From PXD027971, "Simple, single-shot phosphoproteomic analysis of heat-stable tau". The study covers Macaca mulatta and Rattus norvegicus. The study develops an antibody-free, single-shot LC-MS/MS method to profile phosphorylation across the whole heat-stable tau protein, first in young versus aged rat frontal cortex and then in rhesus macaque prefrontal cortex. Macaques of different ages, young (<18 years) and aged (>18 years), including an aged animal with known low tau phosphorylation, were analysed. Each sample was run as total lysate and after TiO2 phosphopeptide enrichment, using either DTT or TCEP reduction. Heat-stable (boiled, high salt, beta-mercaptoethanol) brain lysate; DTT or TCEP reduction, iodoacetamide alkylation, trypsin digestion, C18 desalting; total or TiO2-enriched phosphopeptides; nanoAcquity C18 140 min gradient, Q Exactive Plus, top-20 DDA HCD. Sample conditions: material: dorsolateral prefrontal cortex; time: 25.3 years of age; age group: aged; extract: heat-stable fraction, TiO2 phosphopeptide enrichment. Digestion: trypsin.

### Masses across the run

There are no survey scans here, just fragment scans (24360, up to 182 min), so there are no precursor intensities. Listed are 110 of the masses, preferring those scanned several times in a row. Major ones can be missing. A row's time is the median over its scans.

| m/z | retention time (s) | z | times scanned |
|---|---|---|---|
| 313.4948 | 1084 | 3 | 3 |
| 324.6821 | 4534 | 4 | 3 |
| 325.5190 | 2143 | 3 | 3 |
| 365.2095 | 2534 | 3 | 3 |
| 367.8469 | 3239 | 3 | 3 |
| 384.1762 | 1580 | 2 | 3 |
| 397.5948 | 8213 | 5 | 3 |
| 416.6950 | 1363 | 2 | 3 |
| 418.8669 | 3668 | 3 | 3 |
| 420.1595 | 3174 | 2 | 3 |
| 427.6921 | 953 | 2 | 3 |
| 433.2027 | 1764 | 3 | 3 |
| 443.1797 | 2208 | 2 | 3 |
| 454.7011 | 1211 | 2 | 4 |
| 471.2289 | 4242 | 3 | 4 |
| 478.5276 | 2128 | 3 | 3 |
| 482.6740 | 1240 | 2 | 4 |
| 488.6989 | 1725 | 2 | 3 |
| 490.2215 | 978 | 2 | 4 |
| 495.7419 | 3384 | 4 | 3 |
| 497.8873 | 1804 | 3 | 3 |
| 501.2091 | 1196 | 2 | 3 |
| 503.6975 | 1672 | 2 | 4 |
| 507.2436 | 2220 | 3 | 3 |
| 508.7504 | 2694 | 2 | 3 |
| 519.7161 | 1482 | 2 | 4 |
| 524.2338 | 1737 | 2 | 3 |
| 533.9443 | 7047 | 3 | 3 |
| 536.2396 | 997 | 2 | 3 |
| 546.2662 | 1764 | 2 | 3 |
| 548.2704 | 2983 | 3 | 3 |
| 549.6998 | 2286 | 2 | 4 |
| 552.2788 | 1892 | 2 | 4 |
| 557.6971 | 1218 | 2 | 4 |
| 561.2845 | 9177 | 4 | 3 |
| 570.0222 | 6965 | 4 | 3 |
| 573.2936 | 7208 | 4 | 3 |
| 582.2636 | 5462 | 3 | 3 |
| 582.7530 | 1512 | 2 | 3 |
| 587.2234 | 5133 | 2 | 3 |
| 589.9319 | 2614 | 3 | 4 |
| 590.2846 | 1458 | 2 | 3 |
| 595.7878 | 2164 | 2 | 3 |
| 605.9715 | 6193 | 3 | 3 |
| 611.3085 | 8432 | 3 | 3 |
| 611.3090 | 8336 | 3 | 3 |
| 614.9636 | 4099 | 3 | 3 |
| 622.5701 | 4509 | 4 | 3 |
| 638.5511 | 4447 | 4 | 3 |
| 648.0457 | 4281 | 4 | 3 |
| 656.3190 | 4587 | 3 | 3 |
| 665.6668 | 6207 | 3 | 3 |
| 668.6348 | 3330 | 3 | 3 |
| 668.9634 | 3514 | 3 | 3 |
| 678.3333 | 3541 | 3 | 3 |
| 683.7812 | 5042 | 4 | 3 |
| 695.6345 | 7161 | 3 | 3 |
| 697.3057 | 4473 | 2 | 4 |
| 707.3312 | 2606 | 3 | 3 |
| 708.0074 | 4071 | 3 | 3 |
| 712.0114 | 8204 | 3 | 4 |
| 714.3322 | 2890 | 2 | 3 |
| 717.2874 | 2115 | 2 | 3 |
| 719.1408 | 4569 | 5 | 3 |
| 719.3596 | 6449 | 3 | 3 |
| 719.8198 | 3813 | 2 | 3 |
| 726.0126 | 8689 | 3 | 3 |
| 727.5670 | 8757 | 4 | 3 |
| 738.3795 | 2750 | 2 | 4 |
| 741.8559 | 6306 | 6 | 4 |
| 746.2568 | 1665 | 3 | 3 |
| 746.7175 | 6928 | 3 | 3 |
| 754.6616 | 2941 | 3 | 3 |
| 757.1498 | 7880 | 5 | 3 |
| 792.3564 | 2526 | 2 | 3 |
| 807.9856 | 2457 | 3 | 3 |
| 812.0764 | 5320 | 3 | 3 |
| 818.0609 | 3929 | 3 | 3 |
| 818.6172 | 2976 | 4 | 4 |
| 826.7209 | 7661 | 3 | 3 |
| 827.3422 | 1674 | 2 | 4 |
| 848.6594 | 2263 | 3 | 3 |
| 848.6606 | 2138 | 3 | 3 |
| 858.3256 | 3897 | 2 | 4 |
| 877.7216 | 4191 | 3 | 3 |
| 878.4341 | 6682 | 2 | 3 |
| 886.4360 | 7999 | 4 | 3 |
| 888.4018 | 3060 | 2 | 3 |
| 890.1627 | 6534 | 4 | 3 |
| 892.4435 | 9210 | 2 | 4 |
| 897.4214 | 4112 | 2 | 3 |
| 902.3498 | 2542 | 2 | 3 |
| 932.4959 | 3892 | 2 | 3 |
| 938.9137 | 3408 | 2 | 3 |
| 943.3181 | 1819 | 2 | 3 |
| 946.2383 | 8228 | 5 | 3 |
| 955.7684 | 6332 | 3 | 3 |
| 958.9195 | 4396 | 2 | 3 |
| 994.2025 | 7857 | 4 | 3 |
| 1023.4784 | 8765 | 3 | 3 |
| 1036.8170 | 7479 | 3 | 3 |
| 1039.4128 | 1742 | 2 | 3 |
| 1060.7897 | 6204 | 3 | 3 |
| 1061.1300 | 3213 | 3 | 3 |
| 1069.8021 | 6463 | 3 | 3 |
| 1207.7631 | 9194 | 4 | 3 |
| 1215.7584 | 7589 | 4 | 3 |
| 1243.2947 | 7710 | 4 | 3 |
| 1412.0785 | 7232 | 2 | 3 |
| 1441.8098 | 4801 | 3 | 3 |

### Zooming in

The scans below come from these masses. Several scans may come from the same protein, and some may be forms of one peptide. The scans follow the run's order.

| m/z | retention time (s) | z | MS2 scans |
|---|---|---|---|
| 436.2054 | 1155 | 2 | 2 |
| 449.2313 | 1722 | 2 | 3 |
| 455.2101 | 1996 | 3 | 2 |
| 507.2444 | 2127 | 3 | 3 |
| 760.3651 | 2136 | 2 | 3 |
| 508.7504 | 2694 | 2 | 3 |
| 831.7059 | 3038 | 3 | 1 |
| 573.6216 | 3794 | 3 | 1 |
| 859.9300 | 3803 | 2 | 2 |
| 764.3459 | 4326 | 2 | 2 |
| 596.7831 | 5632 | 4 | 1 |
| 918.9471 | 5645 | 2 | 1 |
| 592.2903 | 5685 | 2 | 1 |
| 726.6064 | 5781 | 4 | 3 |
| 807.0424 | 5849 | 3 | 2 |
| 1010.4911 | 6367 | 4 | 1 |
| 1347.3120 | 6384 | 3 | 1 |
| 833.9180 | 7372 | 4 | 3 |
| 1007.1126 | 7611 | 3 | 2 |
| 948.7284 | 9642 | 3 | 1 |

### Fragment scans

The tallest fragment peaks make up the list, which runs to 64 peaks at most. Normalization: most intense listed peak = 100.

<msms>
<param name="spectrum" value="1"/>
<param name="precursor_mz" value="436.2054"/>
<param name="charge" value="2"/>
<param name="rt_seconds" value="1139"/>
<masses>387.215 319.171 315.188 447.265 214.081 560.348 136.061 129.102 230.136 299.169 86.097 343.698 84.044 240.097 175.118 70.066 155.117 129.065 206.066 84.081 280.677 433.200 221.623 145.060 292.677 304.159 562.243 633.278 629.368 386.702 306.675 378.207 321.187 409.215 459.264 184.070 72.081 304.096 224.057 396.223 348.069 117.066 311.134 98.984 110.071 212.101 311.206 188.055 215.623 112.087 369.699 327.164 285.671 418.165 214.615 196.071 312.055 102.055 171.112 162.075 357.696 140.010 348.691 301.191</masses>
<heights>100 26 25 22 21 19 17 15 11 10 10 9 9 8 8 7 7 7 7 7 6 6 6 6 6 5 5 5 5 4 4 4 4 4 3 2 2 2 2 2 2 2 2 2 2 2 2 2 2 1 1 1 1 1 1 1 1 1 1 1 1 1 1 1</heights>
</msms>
Explained peaks: 175.118 y1; 319.171 y3; 447.265 y4; 560.348 y5; 280.677 y5++; 145.060 b2; 312.055 b3; 215.623 y4-NH3++; 629.368 y6-H3PO4; 315.188 y6-H3PO4++; 343.698 y7-H3PO4++; 214.081 b3-H3PO4; 327.164 b4-H3PO4; 117.066 a2; 387.215 parent-H3PO4++; 84.081 Imm-K-NH3; 86.097 Imm-L/I; 112.087 Imm-R-NH3
Interpretation: SGS(ph)IKGSR
Estimated confidence: 99%

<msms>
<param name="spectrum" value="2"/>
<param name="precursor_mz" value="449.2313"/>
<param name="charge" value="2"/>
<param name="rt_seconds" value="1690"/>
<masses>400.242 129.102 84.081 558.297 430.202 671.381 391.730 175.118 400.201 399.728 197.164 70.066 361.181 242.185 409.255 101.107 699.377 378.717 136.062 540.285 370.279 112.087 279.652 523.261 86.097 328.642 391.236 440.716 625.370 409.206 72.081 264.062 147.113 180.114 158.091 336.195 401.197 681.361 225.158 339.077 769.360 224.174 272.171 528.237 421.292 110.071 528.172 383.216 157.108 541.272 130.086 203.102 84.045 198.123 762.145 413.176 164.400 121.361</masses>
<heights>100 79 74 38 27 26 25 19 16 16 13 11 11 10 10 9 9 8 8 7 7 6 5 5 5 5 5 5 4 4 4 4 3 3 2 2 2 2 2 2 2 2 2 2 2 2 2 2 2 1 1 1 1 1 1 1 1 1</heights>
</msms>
Explained peaks: 175.118 y1; 361.181 y3; 528.172 y4; 328.642 y5++; 769.360 y6; 242.185 b2; 370.279 b3; 157.108 y1-H2O; 158.091 y1-NH3; 430.202 y4-H3PO4; 558.297 y5-H3PO4; 279.652 y5-H3PO4++; 671.381 y6-H3PO4; 336.195 y6-H3PO4++; 224.174 b2-H2O; 225.158 b2-NH3; 625.370 b6-H3PO4; 101.107 a1; 400.242 parent-H3PO4++; 440.716 parent-NH3++; 84.045 Imm-E-H2O; 84.081 Imm-K-NH3; 86.097 Imm-L/I; 112.087 Imm-R-NH3
Interpretation: KIKS(ph)GER
Estimated confidence: 99%

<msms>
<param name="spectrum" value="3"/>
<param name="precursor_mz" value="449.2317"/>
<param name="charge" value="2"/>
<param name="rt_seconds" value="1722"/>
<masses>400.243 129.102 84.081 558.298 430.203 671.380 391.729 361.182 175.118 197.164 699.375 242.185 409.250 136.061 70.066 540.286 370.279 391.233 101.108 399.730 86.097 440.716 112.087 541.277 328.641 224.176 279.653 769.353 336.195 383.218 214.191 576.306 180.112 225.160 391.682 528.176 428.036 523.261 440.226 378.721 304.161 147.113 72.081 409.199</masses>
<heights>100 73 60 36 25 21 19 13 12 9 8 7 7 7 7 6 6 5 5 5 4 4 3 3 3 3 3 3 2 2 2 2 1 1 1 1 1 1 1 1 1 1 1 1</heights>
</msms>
The same precursor as scan 2. Shared peaks include that scan's b2, b3, y1, y3, y4, y5++ and y6.
Explained peaks: 175.118 y1; 304.161 y2; 361.182 y3; 528.176 y4; 328.641 y5++; 769.353 y6; 242.185 b2; 370.279 b3; 430.203 y4-H3PO4; 558.298 y5-H3PO4; 279.653 y5-H3PO4++; 671.380 y6-H3PO4; 336.195 y6-H3PO4++; 224.176 b2-H2O; 225.160 b2-NH3; 101.108 a1; 214.191 a2; 400.243 parent-H3PO4++; 440.226 parent-H2O++; 440.716 parent-NH3++; 84.081 Imm-K-NH3; 86.097 Imm-L/I; 112.087 Imm-R-NH3
Interpretation: KIKS(ph)GER
Estimated confidence: 99%

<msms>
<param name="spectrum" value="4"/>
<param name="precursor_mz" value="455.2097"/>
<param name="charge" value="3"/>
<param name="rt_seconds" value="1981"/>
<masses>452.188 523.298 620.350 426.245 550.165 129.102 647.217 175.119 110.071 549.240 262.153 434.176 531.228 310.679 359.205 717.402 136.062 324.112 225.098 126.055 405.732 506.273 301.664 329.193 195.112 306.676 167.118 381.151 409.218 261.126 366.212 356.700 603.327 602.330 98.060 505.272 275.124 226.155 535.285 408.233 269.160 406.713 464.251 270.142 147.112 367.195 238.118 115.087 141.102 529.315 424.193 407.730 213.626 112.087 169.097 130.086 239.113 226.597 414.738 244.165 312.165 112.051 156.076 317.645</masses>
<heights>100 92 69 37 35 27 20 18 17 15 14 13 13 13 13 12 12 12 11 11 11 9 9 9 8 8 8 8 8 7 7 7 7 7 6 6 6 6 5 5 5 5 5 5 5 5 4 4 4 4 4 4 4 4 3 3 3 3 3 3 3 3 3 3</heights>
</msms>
Explained peaks: 175.119 y1; 329.193 y3; 426.245 y4; 213.626 y4++; 523.298 y5; 262.153 y5++; 620.350 y6; 310.679 y6++; 717.402 y7; 359.205 y7++; 407.730 y8++; 225.098 b2; 550.165 b5; 647.217 b6; 324.112 b6++; 312.165 y3-NH3; 408.233 y4-H2O; 409.218 y4-NH3; 506.273 y5-NH3; 603.327 y6-NH3; 381.151 b4-H3PO4; 452.188 b5-H3PO4; 226.597 b5-H3PO4++; 549.240 b6-H3PO4; 275.124 b6-H3PO4++; 141.102 AP-CO internal; 167.118 PP-CO internal; 169.097 AP internal; 195.112 PP internal; 110.071 Imm-H; 112.087 Imm-R-NH3
Interpretation: HSSS(ph)APPPPPPGR
Estimated confidence: 55%
Runners-up: HSS(ph)SAPPPPPPGR [40%]
Same sequence; the site is what is uncertain.

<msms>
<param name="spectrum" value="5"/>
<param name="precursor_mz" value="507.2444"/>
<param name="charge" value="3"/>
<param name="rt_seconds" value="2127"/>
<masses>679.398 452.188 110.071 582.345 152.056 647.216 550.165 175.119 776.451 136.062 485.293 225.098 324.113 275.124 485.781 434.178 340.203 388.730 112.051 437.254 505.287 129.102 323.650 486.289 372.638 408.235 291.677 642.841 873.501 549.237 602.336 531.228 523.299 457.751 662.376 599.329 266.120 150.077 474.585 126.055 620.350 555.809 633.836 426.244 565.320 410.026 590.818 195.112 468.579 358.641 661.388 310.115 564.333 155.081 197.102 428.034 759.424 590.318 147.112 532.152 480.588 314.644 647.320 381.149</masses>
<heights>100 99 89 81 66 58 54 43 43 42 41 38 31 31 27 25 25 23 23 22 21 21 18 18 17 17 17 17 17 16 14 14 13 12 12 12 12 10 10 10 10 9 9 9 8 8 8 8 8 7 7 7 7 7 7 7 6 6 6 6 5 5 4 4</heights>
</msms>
Explained peaks: 175.119 y1; 485.293 y4; 582.345 y5; 291.677 y5++; 679.398 y6; 340.203 y6++; 776.451 y7; 388.730 y7++; 873.501 y8; 437.254 y8++; 485.781 y9++; 225.098 b2; 550.165 b5; 647.216 b6; 324.113 b6++; 372.638 b7++; 565.320 y5-NH3; 662.376 y6-NH3; 759.424 y7-NH3; 555.809 y11-H3PO4++; 599.329 y12-H3PO4++; 642.841 y13-H3PO4++; 381.149 b4-H3PO4; 452.188 b5-H3PO4; 532.152 b5-H2O; 549.237 b6-H3PO4; 275.124 b6-H3PO4++; 323.650 b7-H3PO4++; 197.102 a2; 474.585 parent-H3PO4+++; 155.081 PG internal; 195.112 PP internal; 408.235 PPGR internal; 505.287 PPPGR internal; 602.336 PPPPGR internal; 110.071 Imm-H
Interpretation: HSSS(ph)APPPPPPGRR
Estimated confidence: 85%
Runners-up: HSS(ph)SAPPPPPPGRR [15%]
Same sequence; the site is what is uncertain.

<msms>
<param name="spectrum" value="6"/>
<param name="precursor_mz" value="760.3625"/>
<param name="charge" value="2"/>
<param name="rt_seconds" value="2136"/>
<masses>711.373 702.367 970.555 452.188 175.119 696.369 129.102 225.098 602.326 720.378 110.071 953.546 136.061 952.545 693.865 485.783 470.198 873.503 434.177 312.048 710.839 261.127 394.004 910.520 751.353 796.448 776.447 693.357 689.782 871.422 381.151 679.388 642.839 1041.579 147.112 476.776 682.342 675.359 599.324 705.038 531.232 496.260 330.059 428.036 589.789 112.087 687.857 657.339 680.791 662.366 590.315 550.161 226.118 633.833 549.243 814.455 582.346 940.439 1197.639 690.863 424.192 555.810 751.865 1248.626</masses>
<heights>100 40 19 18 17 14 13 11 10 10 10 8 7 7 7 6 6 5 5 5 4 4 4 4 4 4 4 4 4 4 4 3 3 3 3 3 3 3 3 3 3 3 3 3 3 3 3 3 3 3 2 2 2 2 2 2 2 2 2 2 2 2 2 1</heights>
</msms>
The same neutral mass as scan 5, at another charge and at about the same time. The peaks in common include that scan's b2, b5, y1, y5, y6, y7, y8 and y9++.
Explained peaks: 175.119 y1; 582.346 y5; 679.388 y6; 776.447 y7; 873.503 y8; 970.555 y9; 485.783 y9++; 1041.579 y10; 225.098 b2; 550.161 b5; 662.366 y6-NH3; 953.546 y9-NH3; 555.810 y11-H3PO4++; 1197.639 y12-H3PO4; 599.324 y12-H3PO4++; 642.839 y13-H3PO4++; 381.151 b4-H3PO4; 452.188 b5-H3PO4; 549.243 b6-H3PO4; 711.373 parent-H3PO4++; 751.353 parent-H2O++; 110.071 Imm-H; 112.087 Imm-R-NH3
Interpretation: HSSS(ph)APPPPPPGRR
Estimated confidence: 90%
Runners-up: HSS(ph)SAPPPPPPGRR [5%]
Same sequence; the site is what is uncertain.

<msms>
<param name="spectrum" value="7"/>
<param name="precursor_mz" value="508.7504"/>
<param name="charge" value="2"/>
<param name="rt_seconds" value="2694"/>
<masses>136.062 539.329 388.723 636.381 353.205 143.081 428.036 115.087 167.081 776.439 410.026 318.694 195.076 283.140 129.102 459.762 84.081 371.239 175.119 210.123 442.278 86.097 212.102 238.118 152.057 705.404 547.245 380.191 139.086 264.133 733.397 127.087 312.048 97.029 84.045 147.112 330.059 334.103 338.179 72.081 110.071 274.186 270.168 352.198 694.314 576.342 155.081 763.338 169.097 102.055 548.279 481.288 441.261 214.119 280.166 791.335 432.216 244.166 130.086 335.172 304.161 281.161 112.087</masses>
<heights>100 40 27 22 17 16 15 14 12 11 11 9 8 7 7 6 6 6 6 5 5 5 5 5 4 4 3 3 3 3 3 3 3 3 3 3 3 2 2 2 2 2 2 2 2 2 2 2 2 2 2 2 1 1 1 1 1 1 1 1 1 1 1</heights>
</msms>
Explained peaks: 175.119 y1; 274.186 y2; 371.239 y3; 442.278 y4; 539.329 y5; 270.168 y5++; 636.381 y6; 318.694 y6++; 143.081 b2; 214.119 b3; 705.404 y7-H3PO4; 353.205 y7-H3PO4++; 776.439 y8-H3PO4; 388.723 y8-H3PO4++; 283.140 b4-H3PO4; 380.191 b5-H3PO4; 548.279 b7-H3PO4; 115.087 a2; 459.762 parent-H3PO4++; 169.097 PA internal; 72.081 Imm-V; 112.087 Imm-R-NH3
Interpretation: AAAS(ph)PPAPVR
Estimated confidence: 99%

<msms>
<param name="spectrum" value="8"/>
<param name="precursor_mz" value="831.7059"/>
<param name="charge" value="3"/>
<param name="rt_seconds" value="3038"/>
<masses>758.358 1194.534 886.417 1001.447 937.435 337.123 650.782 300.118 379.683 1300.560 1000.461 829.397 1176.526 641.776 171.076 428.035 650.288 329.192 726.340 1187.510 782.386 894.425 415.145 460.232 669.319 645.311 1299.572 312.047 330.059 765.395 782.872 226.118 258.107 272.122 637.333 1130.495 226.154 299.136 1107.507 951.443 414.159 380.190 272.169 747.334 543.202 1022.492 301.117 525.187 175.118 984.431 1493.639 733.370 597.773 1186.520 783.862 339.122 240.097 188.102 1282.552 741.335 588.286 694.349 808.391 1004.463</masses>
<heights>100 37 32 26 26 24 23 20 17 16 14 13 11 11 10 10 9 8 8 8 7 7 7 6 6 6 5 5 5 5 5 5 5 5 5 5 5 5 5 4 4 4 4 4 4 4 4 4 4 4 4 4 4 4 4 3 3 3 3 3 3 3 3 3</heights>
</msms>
Explained peaks: none
Interpretation: none found

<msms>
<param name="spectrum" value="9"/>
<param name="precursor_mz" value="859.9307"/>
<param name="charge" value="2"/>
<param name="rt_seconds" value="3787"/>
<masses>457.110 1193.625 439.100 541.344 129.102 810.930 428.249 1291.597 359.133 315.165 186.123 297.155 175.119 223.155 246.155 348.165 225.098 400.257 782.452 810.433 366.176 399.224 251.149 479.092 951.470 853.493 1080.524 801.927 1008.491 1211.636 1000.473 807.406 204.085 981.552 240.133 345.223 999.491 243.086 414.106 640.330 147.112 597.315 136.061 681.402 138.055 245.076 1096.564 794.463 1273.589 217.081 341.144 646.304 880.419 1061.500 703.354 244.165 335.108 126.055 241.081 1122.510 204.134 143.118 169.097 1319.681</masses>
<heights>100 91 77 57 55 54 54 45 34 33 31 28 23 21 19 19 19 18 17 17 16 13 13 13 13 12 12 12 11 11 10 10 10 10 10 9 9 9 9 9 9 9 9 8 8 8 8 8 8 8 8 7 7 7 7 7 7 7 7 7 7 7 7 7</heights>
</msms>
Explained peaks: 175.119 y1; 246.155 y2; 345.223 y3; 541.344 y5; 880.419 y8; 951.470 y9; 1291.597 y12; 646.304 y12++; 186.123 b2; 315.165 b3; 428.249 b4; 640.330 b6; 681.402 y7-H3PO4; 782.452 y8-H3PO4; 853.493 y9-H3PO4; 981.552 y10-H3PO4; 1096.564 y11-H3PO4; 1193.625 y12-H3PO4; 1273.589 y12-H2O; 597.315 y12-H3PO4++; 169.097 b2-NH3; 297.155 b3-H2O; 1080.524 b11-H3PO4; 400.257 a4; 810.930 parent-H3PO4++; 341.144 PDQ internal
Interpretation: GKELPDQATAS(ph)PVVAR
Estimated confidence: 98%

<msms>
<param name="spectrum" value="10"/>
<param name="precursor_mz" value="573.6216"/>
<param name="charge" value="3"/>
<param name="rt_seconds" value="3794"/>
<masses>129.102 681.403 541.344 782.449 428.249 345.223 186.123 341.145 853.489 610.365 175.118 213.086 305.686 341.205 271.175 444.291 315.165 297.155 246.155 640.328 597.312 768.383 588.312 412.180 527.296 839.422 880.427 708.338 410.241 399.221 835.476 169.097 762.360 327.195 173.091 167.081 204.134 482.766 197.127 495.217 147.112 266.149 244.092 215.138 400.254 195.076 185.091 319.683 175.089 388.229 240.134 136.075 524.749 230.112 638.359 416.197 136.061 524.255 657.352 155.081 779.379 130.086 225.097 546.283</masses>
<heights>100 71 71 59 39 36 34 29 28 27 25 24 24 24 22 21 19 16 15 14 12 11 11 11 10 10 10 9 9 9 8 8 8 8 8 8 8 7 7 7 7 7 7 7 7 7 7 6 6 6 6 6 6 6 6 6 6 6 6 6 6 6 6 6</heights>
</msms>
Same neutral mass as scan 9, at another charge and at about the same time. Recurring here: that scan's b3, b4, b6, y1, y2, y3, y5 and y8.
Explained peaks: 175.118 y1; 246.155 y2; 345.223 y3; 444.291 y4; 541.344 y5; 271.175 y5++; 708.338 y6; 779.379 y7; 880.427 y8; 186.123 b2; 315.165 b3; 428.249 b4; 640.328 b6; 768.383 b7; 839.422 b8; 610.365 y6-H3PO4; 305.686 y6-H3PO4++; 681.403 y7-H3PO4; 341.205 y7-H3PO4++; 782.449 y8-H3PO4; 853.489 y9-H3PO4; 597.312 y12-H3PO4++; 169.097 b2-NH3; 297.155 b3-H2O; 410.241 b4-H2O; 400.254 a4; 155.081 AT-H2O internal; 173.091 AT internal; 185.091 PD-CO internal; 197.127 PV internal; 213.086 PD internal; 244.092 DQ internal; 341.145 PDQ internal; 412.180 PDQA internal
Interpretation: GKELPDQATAS(ph)PVVAR
Estimated confidence: 99%

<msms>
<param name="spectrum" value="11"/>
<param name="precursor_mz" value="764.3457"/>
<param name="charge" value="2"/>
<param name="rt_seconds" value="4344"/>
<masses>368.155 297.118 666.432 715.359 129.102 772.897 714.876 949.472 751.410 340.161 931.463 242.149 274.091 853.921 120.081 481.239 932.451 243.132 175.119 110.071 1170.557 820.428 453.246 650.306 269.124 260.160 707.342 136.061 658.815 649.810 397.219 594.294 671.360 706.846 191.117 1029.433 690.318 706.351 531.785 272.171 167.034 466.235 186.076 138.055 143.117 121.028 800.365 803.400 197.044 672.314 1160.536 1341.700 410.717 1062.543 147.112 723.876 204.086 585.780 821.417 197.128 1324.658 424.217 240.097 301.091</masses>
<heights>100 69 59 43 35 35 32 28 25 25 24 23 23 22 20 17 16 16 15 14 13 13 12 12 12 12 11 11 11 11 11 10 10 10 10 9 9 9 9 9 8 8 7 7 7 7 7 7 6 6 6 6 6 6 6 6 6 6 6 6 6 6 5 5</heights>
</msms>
Explained peaks: 260.160 y2; 397.219 y3; 751.410 y6; 1160.536 y9; 240.097 b3; 297.118 b4; 368.155 b5; 481.239 b6; 242.149 y2-H2O; 243.132 y2-NH3; 820.428 y7-H3PO4; 410.717 y7-H3PO4++; 949.472 y8-H3PO4; 1029.433 y8-H2O; 531.785 y9-H3PO4++; 1170.557 b12-H3PO4; 585.780 b12-H3PO4++; 649.810 b13-H3PO4++; 269.124 a4; 340.161 a5; 453.246 a6; 715.359 parent-H3PO4++; 110.071 Imm-H; 650.306 b13-H3PO4++ iso1
Interpretation: (pyro)-QAGGAIES(ph)PKEHQL
Estimated confidence: 99%

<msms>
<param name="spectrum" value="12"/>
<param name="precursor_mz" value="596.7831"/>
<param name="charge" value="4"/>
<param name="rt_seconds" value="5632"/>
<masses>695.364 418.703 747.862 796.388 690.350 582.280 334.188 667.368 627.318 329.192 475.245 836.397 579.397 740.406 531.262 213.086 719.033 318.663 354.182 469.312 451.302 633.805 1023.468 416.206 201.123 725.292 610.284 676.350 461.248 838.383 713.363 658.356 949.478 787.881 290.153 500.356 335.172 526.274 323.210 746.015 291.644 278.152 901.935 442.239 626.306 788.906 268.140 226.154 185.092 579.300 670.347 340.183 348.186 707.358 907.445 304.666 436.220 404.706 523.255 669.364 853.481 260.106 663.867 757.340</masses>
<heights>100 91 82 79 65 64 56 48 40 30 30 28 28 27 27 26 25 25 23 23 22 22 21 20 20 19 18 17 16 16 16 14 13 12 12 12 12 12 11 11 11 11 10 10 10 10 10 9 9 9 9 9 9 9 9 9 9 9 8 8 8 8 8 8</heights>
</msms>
Explained peaks: 278.152 y2; 335.172 y3; 436.220 y4; 523.255 y5; 610.284 y6; 1023.468 y10; 633.805 y12++; 690.350 y13++; 747.862 y14++; 796.388 y15++; 531.262 y15+++; 260.106 b2; 416.206 b3; 787.881 y15-NH3++; 582.280 b5-H3PO4; 291.644 b5-H3PO4++; 695.364 b6-H3PO4; 348.186 b6-H3PO4++; 907.445 b8-H3PO4; 185.092 PD-CO internal; 201.123 LS internal; 213.086 PD internal
Interpretation: MQRPS(ph)LPDLSRPNTTSSTGMK
Estimated confidence: 99%

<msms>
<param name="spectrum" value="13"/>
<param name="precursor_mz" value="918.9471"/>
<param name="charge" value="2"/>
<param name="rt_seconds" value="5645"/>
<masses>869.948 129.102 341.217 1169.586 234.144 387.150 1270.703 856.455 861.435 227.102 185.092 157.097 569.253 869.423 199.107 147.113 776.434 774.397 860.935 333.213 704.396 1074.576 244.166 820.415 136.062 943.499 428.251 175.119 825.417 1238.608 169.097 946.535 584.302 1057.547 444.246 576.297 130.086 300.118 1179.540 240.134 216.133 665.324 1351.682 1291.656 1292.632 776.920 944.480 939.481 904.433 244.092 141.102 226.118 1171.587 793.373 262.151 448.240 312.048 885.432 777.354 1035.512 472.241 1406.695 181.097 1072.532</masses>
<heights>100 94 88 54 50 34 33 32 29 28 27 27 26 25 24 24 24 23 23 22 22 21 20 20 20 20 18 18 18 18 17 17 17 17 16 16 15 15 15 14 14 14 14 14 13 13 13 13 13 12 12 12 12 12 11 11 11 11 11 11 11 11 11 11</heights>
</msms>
Explained peaks: 147.113 y1; 234.144 y2; 333.213 y3; 448.240 y4; 576.297 y5; 704.396 y6; 1074.576 y9; 1270.703 y11; 157.097 b2; 130.086 y1-NH3; 216.133 y2-H2O; 1057.547 y9-NH3; 820.415 y15-H3PO4++; 665.324 b7-H3PO4; 1035.512 b10-H3PO4; 1291.656 b12-H3PO4; 1406.695 b13-H3PO4; 129.102 a2; 869.948 parent-H3PO4++; 244.092 NE internal
Interpretation: VGNES(ph)PVQELKQDVSK
Estimated confidence: 90%

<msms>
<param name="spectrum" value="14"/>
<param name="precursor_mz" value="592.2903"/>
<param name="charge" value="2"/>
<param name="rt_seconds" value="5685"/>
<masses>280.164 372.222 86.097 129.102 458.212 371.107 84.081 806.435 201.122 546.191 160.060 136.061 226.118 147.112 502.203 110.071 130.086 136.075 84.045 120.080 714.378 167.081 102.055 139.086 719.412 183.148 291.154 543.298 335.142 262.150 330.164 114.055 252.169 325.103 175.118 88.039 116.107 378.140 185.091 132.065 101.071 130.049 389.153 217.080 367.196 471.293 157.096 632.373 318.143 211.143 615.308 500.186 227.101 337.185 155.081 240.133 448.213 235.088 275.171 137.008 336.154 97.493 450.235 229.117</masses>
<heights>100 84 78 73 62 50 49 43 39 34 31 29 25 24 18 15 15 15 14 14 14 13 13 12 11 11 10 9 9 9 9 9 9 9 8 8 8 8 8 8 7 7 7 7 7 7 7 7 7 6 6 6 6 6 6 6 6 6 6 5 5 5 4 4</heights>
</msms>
Explained peaks: 147.112 y1; 275.171 y2; 372.222 y3; 471.293 y4; 719.412 y6; 806.435 y7; 378.140 b3; 129.102 y1-H2O; 130.086 y1-NH3; 167.081 b2-H3PO4; 280.164 b3-H3PO4; 367.196 b4-H3PO4; 615.308 b6-H3PO4; 714.378 b7-H3PO4; 543.298 parent-H3PO4++; 318.143 STF-H2O internal; 336.154 STF internal; 84.045 Imm-Q-NH3; 84.081 Imm-K-NH3; 86.097 Imm-L/I; 101.071 Imm-Q; 120.080 Imm-F
Interpretation: S(ph)PLSTFVPQK
Estimated confidence: 99%

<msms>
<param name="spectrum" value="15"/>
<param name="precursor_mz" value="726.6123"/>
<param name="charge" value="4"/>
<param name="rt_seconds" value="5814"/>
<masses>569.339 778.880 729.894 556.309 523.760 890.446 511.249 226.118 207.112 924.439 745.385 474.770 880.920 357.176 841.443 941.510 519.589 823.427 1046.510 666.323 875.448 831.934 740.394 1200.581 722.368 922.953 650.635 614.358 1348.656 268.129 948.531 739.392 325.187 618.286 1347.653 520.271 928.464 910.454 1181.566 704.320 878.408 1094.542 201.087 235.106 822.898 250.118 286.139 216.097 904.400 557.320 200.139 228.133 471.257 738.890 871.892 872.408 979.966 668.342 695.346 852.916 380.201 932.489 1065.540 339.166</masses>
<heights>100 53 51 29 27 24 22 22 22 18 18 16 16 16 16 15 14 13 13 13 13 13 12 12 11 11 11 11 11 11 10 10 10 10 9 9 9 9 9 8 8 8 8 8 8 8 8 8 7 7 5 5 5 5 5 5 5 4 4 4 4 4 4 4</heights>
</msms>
Explained peaks: none
Interpretation: unassigned

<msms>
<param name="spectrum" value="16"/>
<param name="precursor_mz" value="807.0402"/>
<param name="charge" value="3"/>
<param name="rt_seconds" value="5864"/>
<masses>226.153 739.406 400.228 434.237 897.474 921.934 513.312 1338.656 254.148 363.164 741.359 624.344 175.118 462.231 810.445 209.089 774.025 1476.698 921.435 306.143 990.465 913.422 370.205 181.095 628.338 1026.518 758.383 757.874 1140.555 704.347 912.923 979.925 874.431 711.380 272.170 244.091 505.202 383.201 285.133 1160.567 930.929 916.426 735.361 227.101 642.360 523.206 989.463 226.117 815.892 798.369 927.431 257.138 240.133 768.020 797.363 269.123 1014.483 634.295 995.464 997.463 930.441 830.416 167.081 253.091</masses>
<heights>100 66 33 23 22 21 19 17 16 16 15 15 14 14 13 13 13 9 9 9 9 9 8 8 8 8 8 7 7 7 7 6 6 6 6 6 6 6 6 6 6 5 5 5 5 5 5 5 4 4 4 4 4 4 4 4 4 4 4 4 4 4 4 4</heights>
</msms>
Explained peaks: 175.118 y1; 400.228 y3; 513.312 y4; 642.360 y5; 739.406 y6; 370.205 y6++; 810.445 y7; 897.474 y8; 1026.518 y9; 1140.555 y10; 1338.656 y12; 209.089 b2; 306.143 b3; 363.164 b4; 462.231 b5; 383.201 y3-NH3; 624.344 y5-H2O; 704.347 y13-H3PO4++; 930.441 y18-H3PO4++; 181.095 a2; 434.237 a5; 226.117 PQ internal; 227.101 PE internal; 244.091 NE internal; 254.148 PGV internal; 269.123 PNG internal
Interpretation: (pyro)-QPPGVPNGPSS(ph)PTNESAPELPQR
Estimated confidence: 95%
Runners-up: (pyro)-QPPGVPNGPS(ph)SPTNESAPELPQR [5%]
Same sequence; the site is what is uncertain.

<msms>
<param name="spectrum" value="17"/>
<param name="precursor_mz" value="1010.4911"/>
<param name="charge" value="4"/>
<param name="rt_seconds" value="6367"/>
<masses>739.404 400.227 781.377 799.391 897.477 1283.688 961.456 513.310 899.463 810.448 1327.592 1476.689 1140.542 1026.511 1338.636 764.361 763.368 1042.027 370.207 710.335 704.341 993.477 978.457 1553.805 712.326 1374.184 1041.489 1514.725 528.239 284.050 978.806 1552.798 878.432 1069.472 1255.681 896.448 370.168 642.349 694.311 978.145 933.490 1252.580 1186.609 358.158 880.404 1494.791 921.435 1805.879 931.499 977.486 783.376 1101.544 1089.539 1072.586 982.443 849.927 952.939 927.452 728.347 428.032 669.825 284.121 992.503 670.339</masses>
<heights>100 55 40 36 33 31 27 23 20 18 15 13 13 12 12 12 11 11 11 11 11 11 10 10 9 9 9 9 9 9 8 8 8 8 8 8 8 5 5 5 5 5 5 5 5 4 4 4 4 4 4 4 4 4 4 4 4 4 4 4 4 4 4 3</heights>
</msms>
Relative to scan 16, the neutral mass is about 1619.84 Da heavier. Shared peaks include that scan's y5, y6, y6++, y7, y8, y9, y10 and y12.
Explained peaks: 400.227 y3; 513.310 y4; 642.349 y5; 739.404 y6; 370.207 y6++; 810.448 y7; 897.477 y8; 1026.511 y9; 1140.542 y10; 1338.636 y12; 669.825 y12++; 528.239 b6; 728.347 b8; 799.391 b9; 896.448 b10; 993.477 b11; 704.341 y13-H3PO4++; 1514.725 y28-H2O++; 710.335 b8-H2O; 781.377 b9-H2O; 878.432 b10-H2O; 370.168 PSGQ internal
Interpretation: TGPSGQSLAPPPPPYRQPPGVPNGPSS(ph)PTNESAPELPQR
Estimated confidence: 85%

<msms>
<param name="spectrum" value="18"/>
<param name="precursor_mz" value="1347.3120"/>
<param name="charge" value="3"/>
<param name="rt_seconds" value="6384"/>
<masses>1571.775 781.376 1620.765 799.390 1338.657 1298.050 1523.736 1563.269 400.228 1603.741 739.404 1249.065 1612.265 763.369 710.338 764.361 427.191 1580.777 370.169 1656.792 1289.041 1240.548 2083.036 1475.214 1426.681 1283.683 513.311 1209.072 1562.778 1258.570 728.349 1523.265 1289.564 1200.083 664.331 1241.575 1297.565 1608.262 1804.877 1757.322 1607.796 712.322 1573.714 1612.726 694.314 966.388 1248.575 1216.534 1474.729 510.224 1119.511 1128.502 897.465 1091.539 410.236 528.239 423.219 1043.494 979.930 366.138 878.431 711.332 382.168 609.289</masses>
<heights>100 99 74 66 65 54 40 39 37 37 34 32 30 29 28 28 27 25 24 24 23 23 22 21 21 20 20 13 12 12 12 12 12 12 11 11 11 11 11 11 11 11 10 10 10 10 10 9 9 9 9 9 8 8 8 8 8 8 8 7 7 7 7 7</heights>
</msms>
Explained peaks: 400.228 y3; 513.311 y4; 739.404 y6; 897.465 y8; 1338.657 y12; 1620.765 y30++; 528.239 b6; 728.349 b8; 799.390 b9; 1474.729 y28-H3PO4++; 1523.265 y29-H3PO4++; 1571.775 y30-H3PO4++; 1612.265 y30-NH3++; 382.168 b5-H2O; 510.224 b6-H2O; 710.338 b8-H2O; 711.332 b8-NH3; 781.376 b9-H2O; 878.431 b10-H2O; 370.169 PSGQ internal
Interpretation: TGPSGQSLAPPPPPYRQPPGVPNGPSS(ph)PTNESAPELPQR isolated at M+1
Estimated confidence: 75%
Runners-up: TGPSGQSLAPPPPPYRQPPGVPNGPS(ph)SPTNESAPELPQR isolated at M+1 [10%]
Same sequence; the site is what is uncertain.

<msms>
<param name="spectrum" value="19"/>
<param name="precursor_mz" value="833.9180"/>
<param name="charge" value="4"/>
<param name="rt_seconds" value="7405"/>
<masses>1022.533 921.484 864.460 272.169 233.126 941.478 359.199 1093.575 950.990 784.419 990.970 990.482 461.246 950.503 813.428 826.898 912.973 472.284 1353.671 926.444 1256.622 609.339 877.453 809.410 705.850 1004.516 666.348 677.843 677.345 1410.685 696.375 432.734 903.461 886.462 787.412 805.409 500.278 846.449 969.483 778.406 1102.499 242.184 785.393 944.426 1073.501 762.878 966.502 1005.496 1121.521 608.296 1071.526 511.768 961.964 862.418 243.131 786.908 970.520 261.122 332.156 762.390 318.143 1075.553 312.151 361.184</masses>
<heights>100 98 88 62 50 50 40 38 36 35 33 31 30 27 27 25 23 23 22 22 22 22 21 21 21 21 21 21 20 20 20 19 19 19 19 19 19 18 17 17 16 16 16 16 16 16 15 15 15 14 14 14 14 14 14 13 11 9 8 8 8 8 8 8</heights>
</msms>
Explained peaks: 272.169 y2; 359.199 y3; 472.284 y4; 609.339 y5; 696.375 y6; 864.460 y8; 432.734 y8++; 921.484 y9; 461.246 y9++; 1022.533 y10; 511.768 y10++; 1093.575 y11; 1256.622 y12; 1353.671 y13; 677.345 y13++; 805.409 y16++; 242.184 b2; 1410.685 b12; 762.390 b13++; 826.898 b14++; 862.418 b15++; 926.444 b16++; 961.964 b17++; 990.482 b18++; 846.449 y8-H2O; 903.461 y9-H2O; 1004.516 y10-H2O; 1005.496 y10-NH3; 1075.553 y11-H2O; 813.428 b15-H3PO4++; 877.453 b16-H3PO4++; 912.973 b17-H3PO4++; 941.478 b18-H3PO4++; 809.410 parent-H3PO4++++; 233.126 PY-CO internal; 243.131 LE internal; 261.122 PY internal; 318.143 GPY internal; 332.156 PYA internal; 677.843 y13++ iso1
Interpretation: KLS(ph)LQERPAGSYLEAQAGPYATGPASHISPR
Estimated confidence: 65%
Runners-up: KLSLQERPAGS(ph)YLEAQAGPYATGPASHISPR [30%]
Same sequence; the site is what is uncertain.

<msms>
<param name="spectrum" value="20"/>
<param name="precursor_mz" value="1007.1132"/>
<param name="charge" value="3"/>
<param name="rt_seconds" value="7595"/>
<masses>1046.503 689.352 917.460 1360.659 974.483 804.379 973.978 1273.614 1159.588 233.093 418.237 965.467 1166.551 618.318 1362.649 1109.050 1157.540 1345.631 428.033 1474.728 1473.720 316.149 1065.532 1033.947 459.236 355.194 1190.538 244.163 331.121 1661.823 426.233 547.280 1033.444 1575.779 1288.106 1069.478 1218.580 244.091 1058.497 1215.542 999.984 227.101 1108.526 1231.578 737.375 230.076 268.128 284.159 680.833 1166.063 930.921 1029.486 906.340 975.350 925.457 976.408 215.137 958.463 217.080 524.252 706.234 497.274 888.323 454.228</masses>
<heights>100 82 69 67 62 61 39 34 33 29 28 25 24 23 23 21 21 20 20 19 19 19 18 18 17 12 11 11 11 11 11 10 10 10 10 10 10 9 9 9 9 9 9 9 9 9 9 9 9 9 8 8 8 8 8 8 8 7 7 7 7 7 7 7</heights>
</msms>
Explained peaks: 418.237 y3; 547.280 y4; 618.318 y5; 689.352 y6; 804.379 y7; 917.460 y8; 459.236 y8++; 1046.503 y9; 1159.588 y10; 1360.659 y12; 680.833 y12++; 737.375 y13++; 1661.823 y15; 925.457 y17++; 973.978 y18++; 1157.540 y21++; 233.093 b2; 1029.486 y9-NH3; 965.467 y18-NH3++; 1065.532 y20-NH3++; 1166.063 y22-H3PO4++; 215.137 TL internal; 244.091 NE internal; 974.483 y18++ iso1
Interpretation: MTNNEDS(ph)LSPTSSTLSNLELDAAEKDR isolated at M+1
Estimated confidence: 90%

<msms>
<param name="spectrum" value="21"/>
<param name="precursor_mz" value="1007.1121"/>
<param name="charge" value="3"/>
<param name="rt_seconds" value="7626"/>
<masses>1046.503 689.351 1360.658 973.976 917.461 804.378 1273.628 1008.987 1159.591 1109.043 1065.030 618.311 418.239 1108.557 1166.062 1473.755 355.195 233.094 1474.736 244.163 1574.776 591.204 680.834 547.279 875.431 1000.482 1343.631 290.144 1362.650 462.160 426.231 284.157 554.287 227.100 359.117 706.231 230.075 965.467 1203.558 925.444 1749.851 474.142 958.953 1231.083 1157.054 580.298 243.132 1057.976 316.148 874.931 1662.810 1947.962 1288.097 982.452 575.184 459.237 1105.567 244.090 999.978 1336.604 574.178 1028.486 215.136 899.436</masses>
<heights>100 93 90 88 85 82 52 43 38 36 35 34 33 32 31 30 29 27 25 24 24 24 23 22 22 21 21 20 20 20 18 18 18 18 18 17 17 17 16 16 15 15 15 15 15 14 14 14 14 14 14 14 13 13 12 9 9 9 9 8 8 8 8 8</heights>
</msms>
Explained peaks: 290.144 y2; 418.239 y3; 547.279 y4; 618.311 y5; 689.351 y6; 804.378 y7; 917.461 y8; 459.237 y8++; 1046.503 y9; 1159.591 y10; 580.298 y10++; 1273.628 y11; 1360.658 y12; 680.834 y12++; 1473.755 y13; 1574.776 y14; 874.931 y16++; 925.444 y17++; 973.976 y18++; 1336.604 y24++; 233.094 b2; 1028.486 y9-H2O; 1343.631 y12-NH3; 965.467 y18-NH3++; 1065.030 y20-H3PO4++; 1108.557 y21-H3PO4++; 1166.062 y22-H3PO4++; 215.136 TL internal; 243.132 LE internal; 244.090 NE internal; 316.148 DSL internal; 359.117 NED internal; 875.431 y16++ iso1
Interpretation: MTNNEDSLS(ph)PTSSTLSNLELDAAEKDR isolated at M+1
Estimated confidence: 90%

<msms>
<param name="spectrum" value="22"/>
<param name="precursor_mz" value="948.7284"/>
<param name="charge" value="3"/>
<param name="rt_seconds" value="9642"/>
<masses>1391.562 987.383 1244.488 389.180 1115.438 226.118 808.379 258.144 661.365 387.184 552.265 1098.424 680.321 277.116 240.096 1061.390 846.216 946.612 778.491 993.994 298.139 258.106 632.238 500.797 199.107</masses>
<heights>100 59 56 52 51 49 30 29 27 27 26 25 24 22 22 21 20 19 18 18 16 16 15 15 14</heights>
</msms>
Explained peaks: none
Interpretation: unidentified

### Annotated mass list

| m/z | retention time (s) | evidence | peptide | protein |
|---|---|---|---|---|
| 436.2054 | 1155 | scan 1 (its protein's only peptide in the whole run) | SGS(ph)IKGSR | SRSF7 (rests on one peptide) |
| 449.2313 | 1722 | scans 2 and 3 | KIKS(ph)GER | NRGN |
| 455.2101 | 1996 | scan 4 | HSSS(ph)APPPPPPGR (site uncertain) | WIPF2 |
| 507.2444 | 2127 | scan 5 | HSSS(ph)APPPPPPGRR (site uncertain) | WIPF2 |
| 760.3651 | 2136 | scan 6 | HSSS(ph)APPPPPPGRR (site uncertain) | WIPF2 |
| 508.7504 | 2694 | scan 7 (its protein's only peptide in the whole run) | AAAS(ph)PPAPVR | PSRC1 (rests on one peptide) |
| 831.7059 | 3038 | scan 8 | no label | - |
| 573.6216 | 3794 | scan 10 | GKELPDQATAS(ph)PVVAR | WDR44 |
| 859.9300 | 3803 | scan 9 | GKELPDQATAS(ph)PVVAR | WDR44 |
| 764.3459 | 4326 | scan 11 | (pyro)-QAGGAIES(ph)PKEHQL | PCDH9 |
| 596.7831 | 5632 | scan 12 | MQRPS(ph)LPDLSRPNTTSSTGMK | WIPF2 |
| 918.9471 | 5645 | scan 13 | VGNES(ph)PVQELKQDVSK | WDR44 |
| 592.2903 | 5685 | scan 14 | S(ph)PLSTFVPQK | PCDH9 |
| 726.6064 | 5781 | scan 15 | no label | - |
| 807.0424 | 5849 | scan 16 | (pyro)-QPPGVPNGPSS(ph)PTNESAPELPQR (site uncertain) | WIPF2 |
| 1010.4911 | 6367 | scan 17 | TGPSGQSLAPPPPPYRQPPGVPNGPSS(ph)PTNESAPELPQR | WIPF2 |
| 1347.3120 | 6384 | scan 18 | TGPSGQSLAPPPPPYRQPPGVPNGPSS(ph)PTNESAPELPQR isolated at M+1 (site uncertain) | WIPF2 |
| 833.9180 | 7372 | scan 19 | KLS(ph)LQERPAGSYLEAQAGPYATGPASHISPR (site uncertain) | calcium/calmodulin-dependent protein kinase (G7NHW3) |
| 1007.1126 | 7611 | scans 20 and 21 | MTNNEDSLS(ph)PTSSTLSNLELDAAEKDR isolated at M+1 | Myocardin-related transcription factor B (G7NPP3) |
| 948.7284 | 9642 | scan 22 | no label | - |

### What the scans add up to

- Scans 4, 5, 6, 12, 16, 17 and 18: 5 peptides of WAS/WASL-interacting protein family member 2 (WIPF2, G7NI88). These scans cover residues 151-185 and 241-279 of its 440 residues.
- Scans 9, 10 and 13: 2 peptides of WD repeat-containing protein 44 (WDR44, H9ZAC9). These scans cover residues 46-61 and 86-101 of its 912 residues.
- Scans 11 and 14: 2 peptides of Protocadherin 9 (PCDH9, F6WDU9). These scans cover residues 1156-1165 and 1224-1237 of its 1237 residues.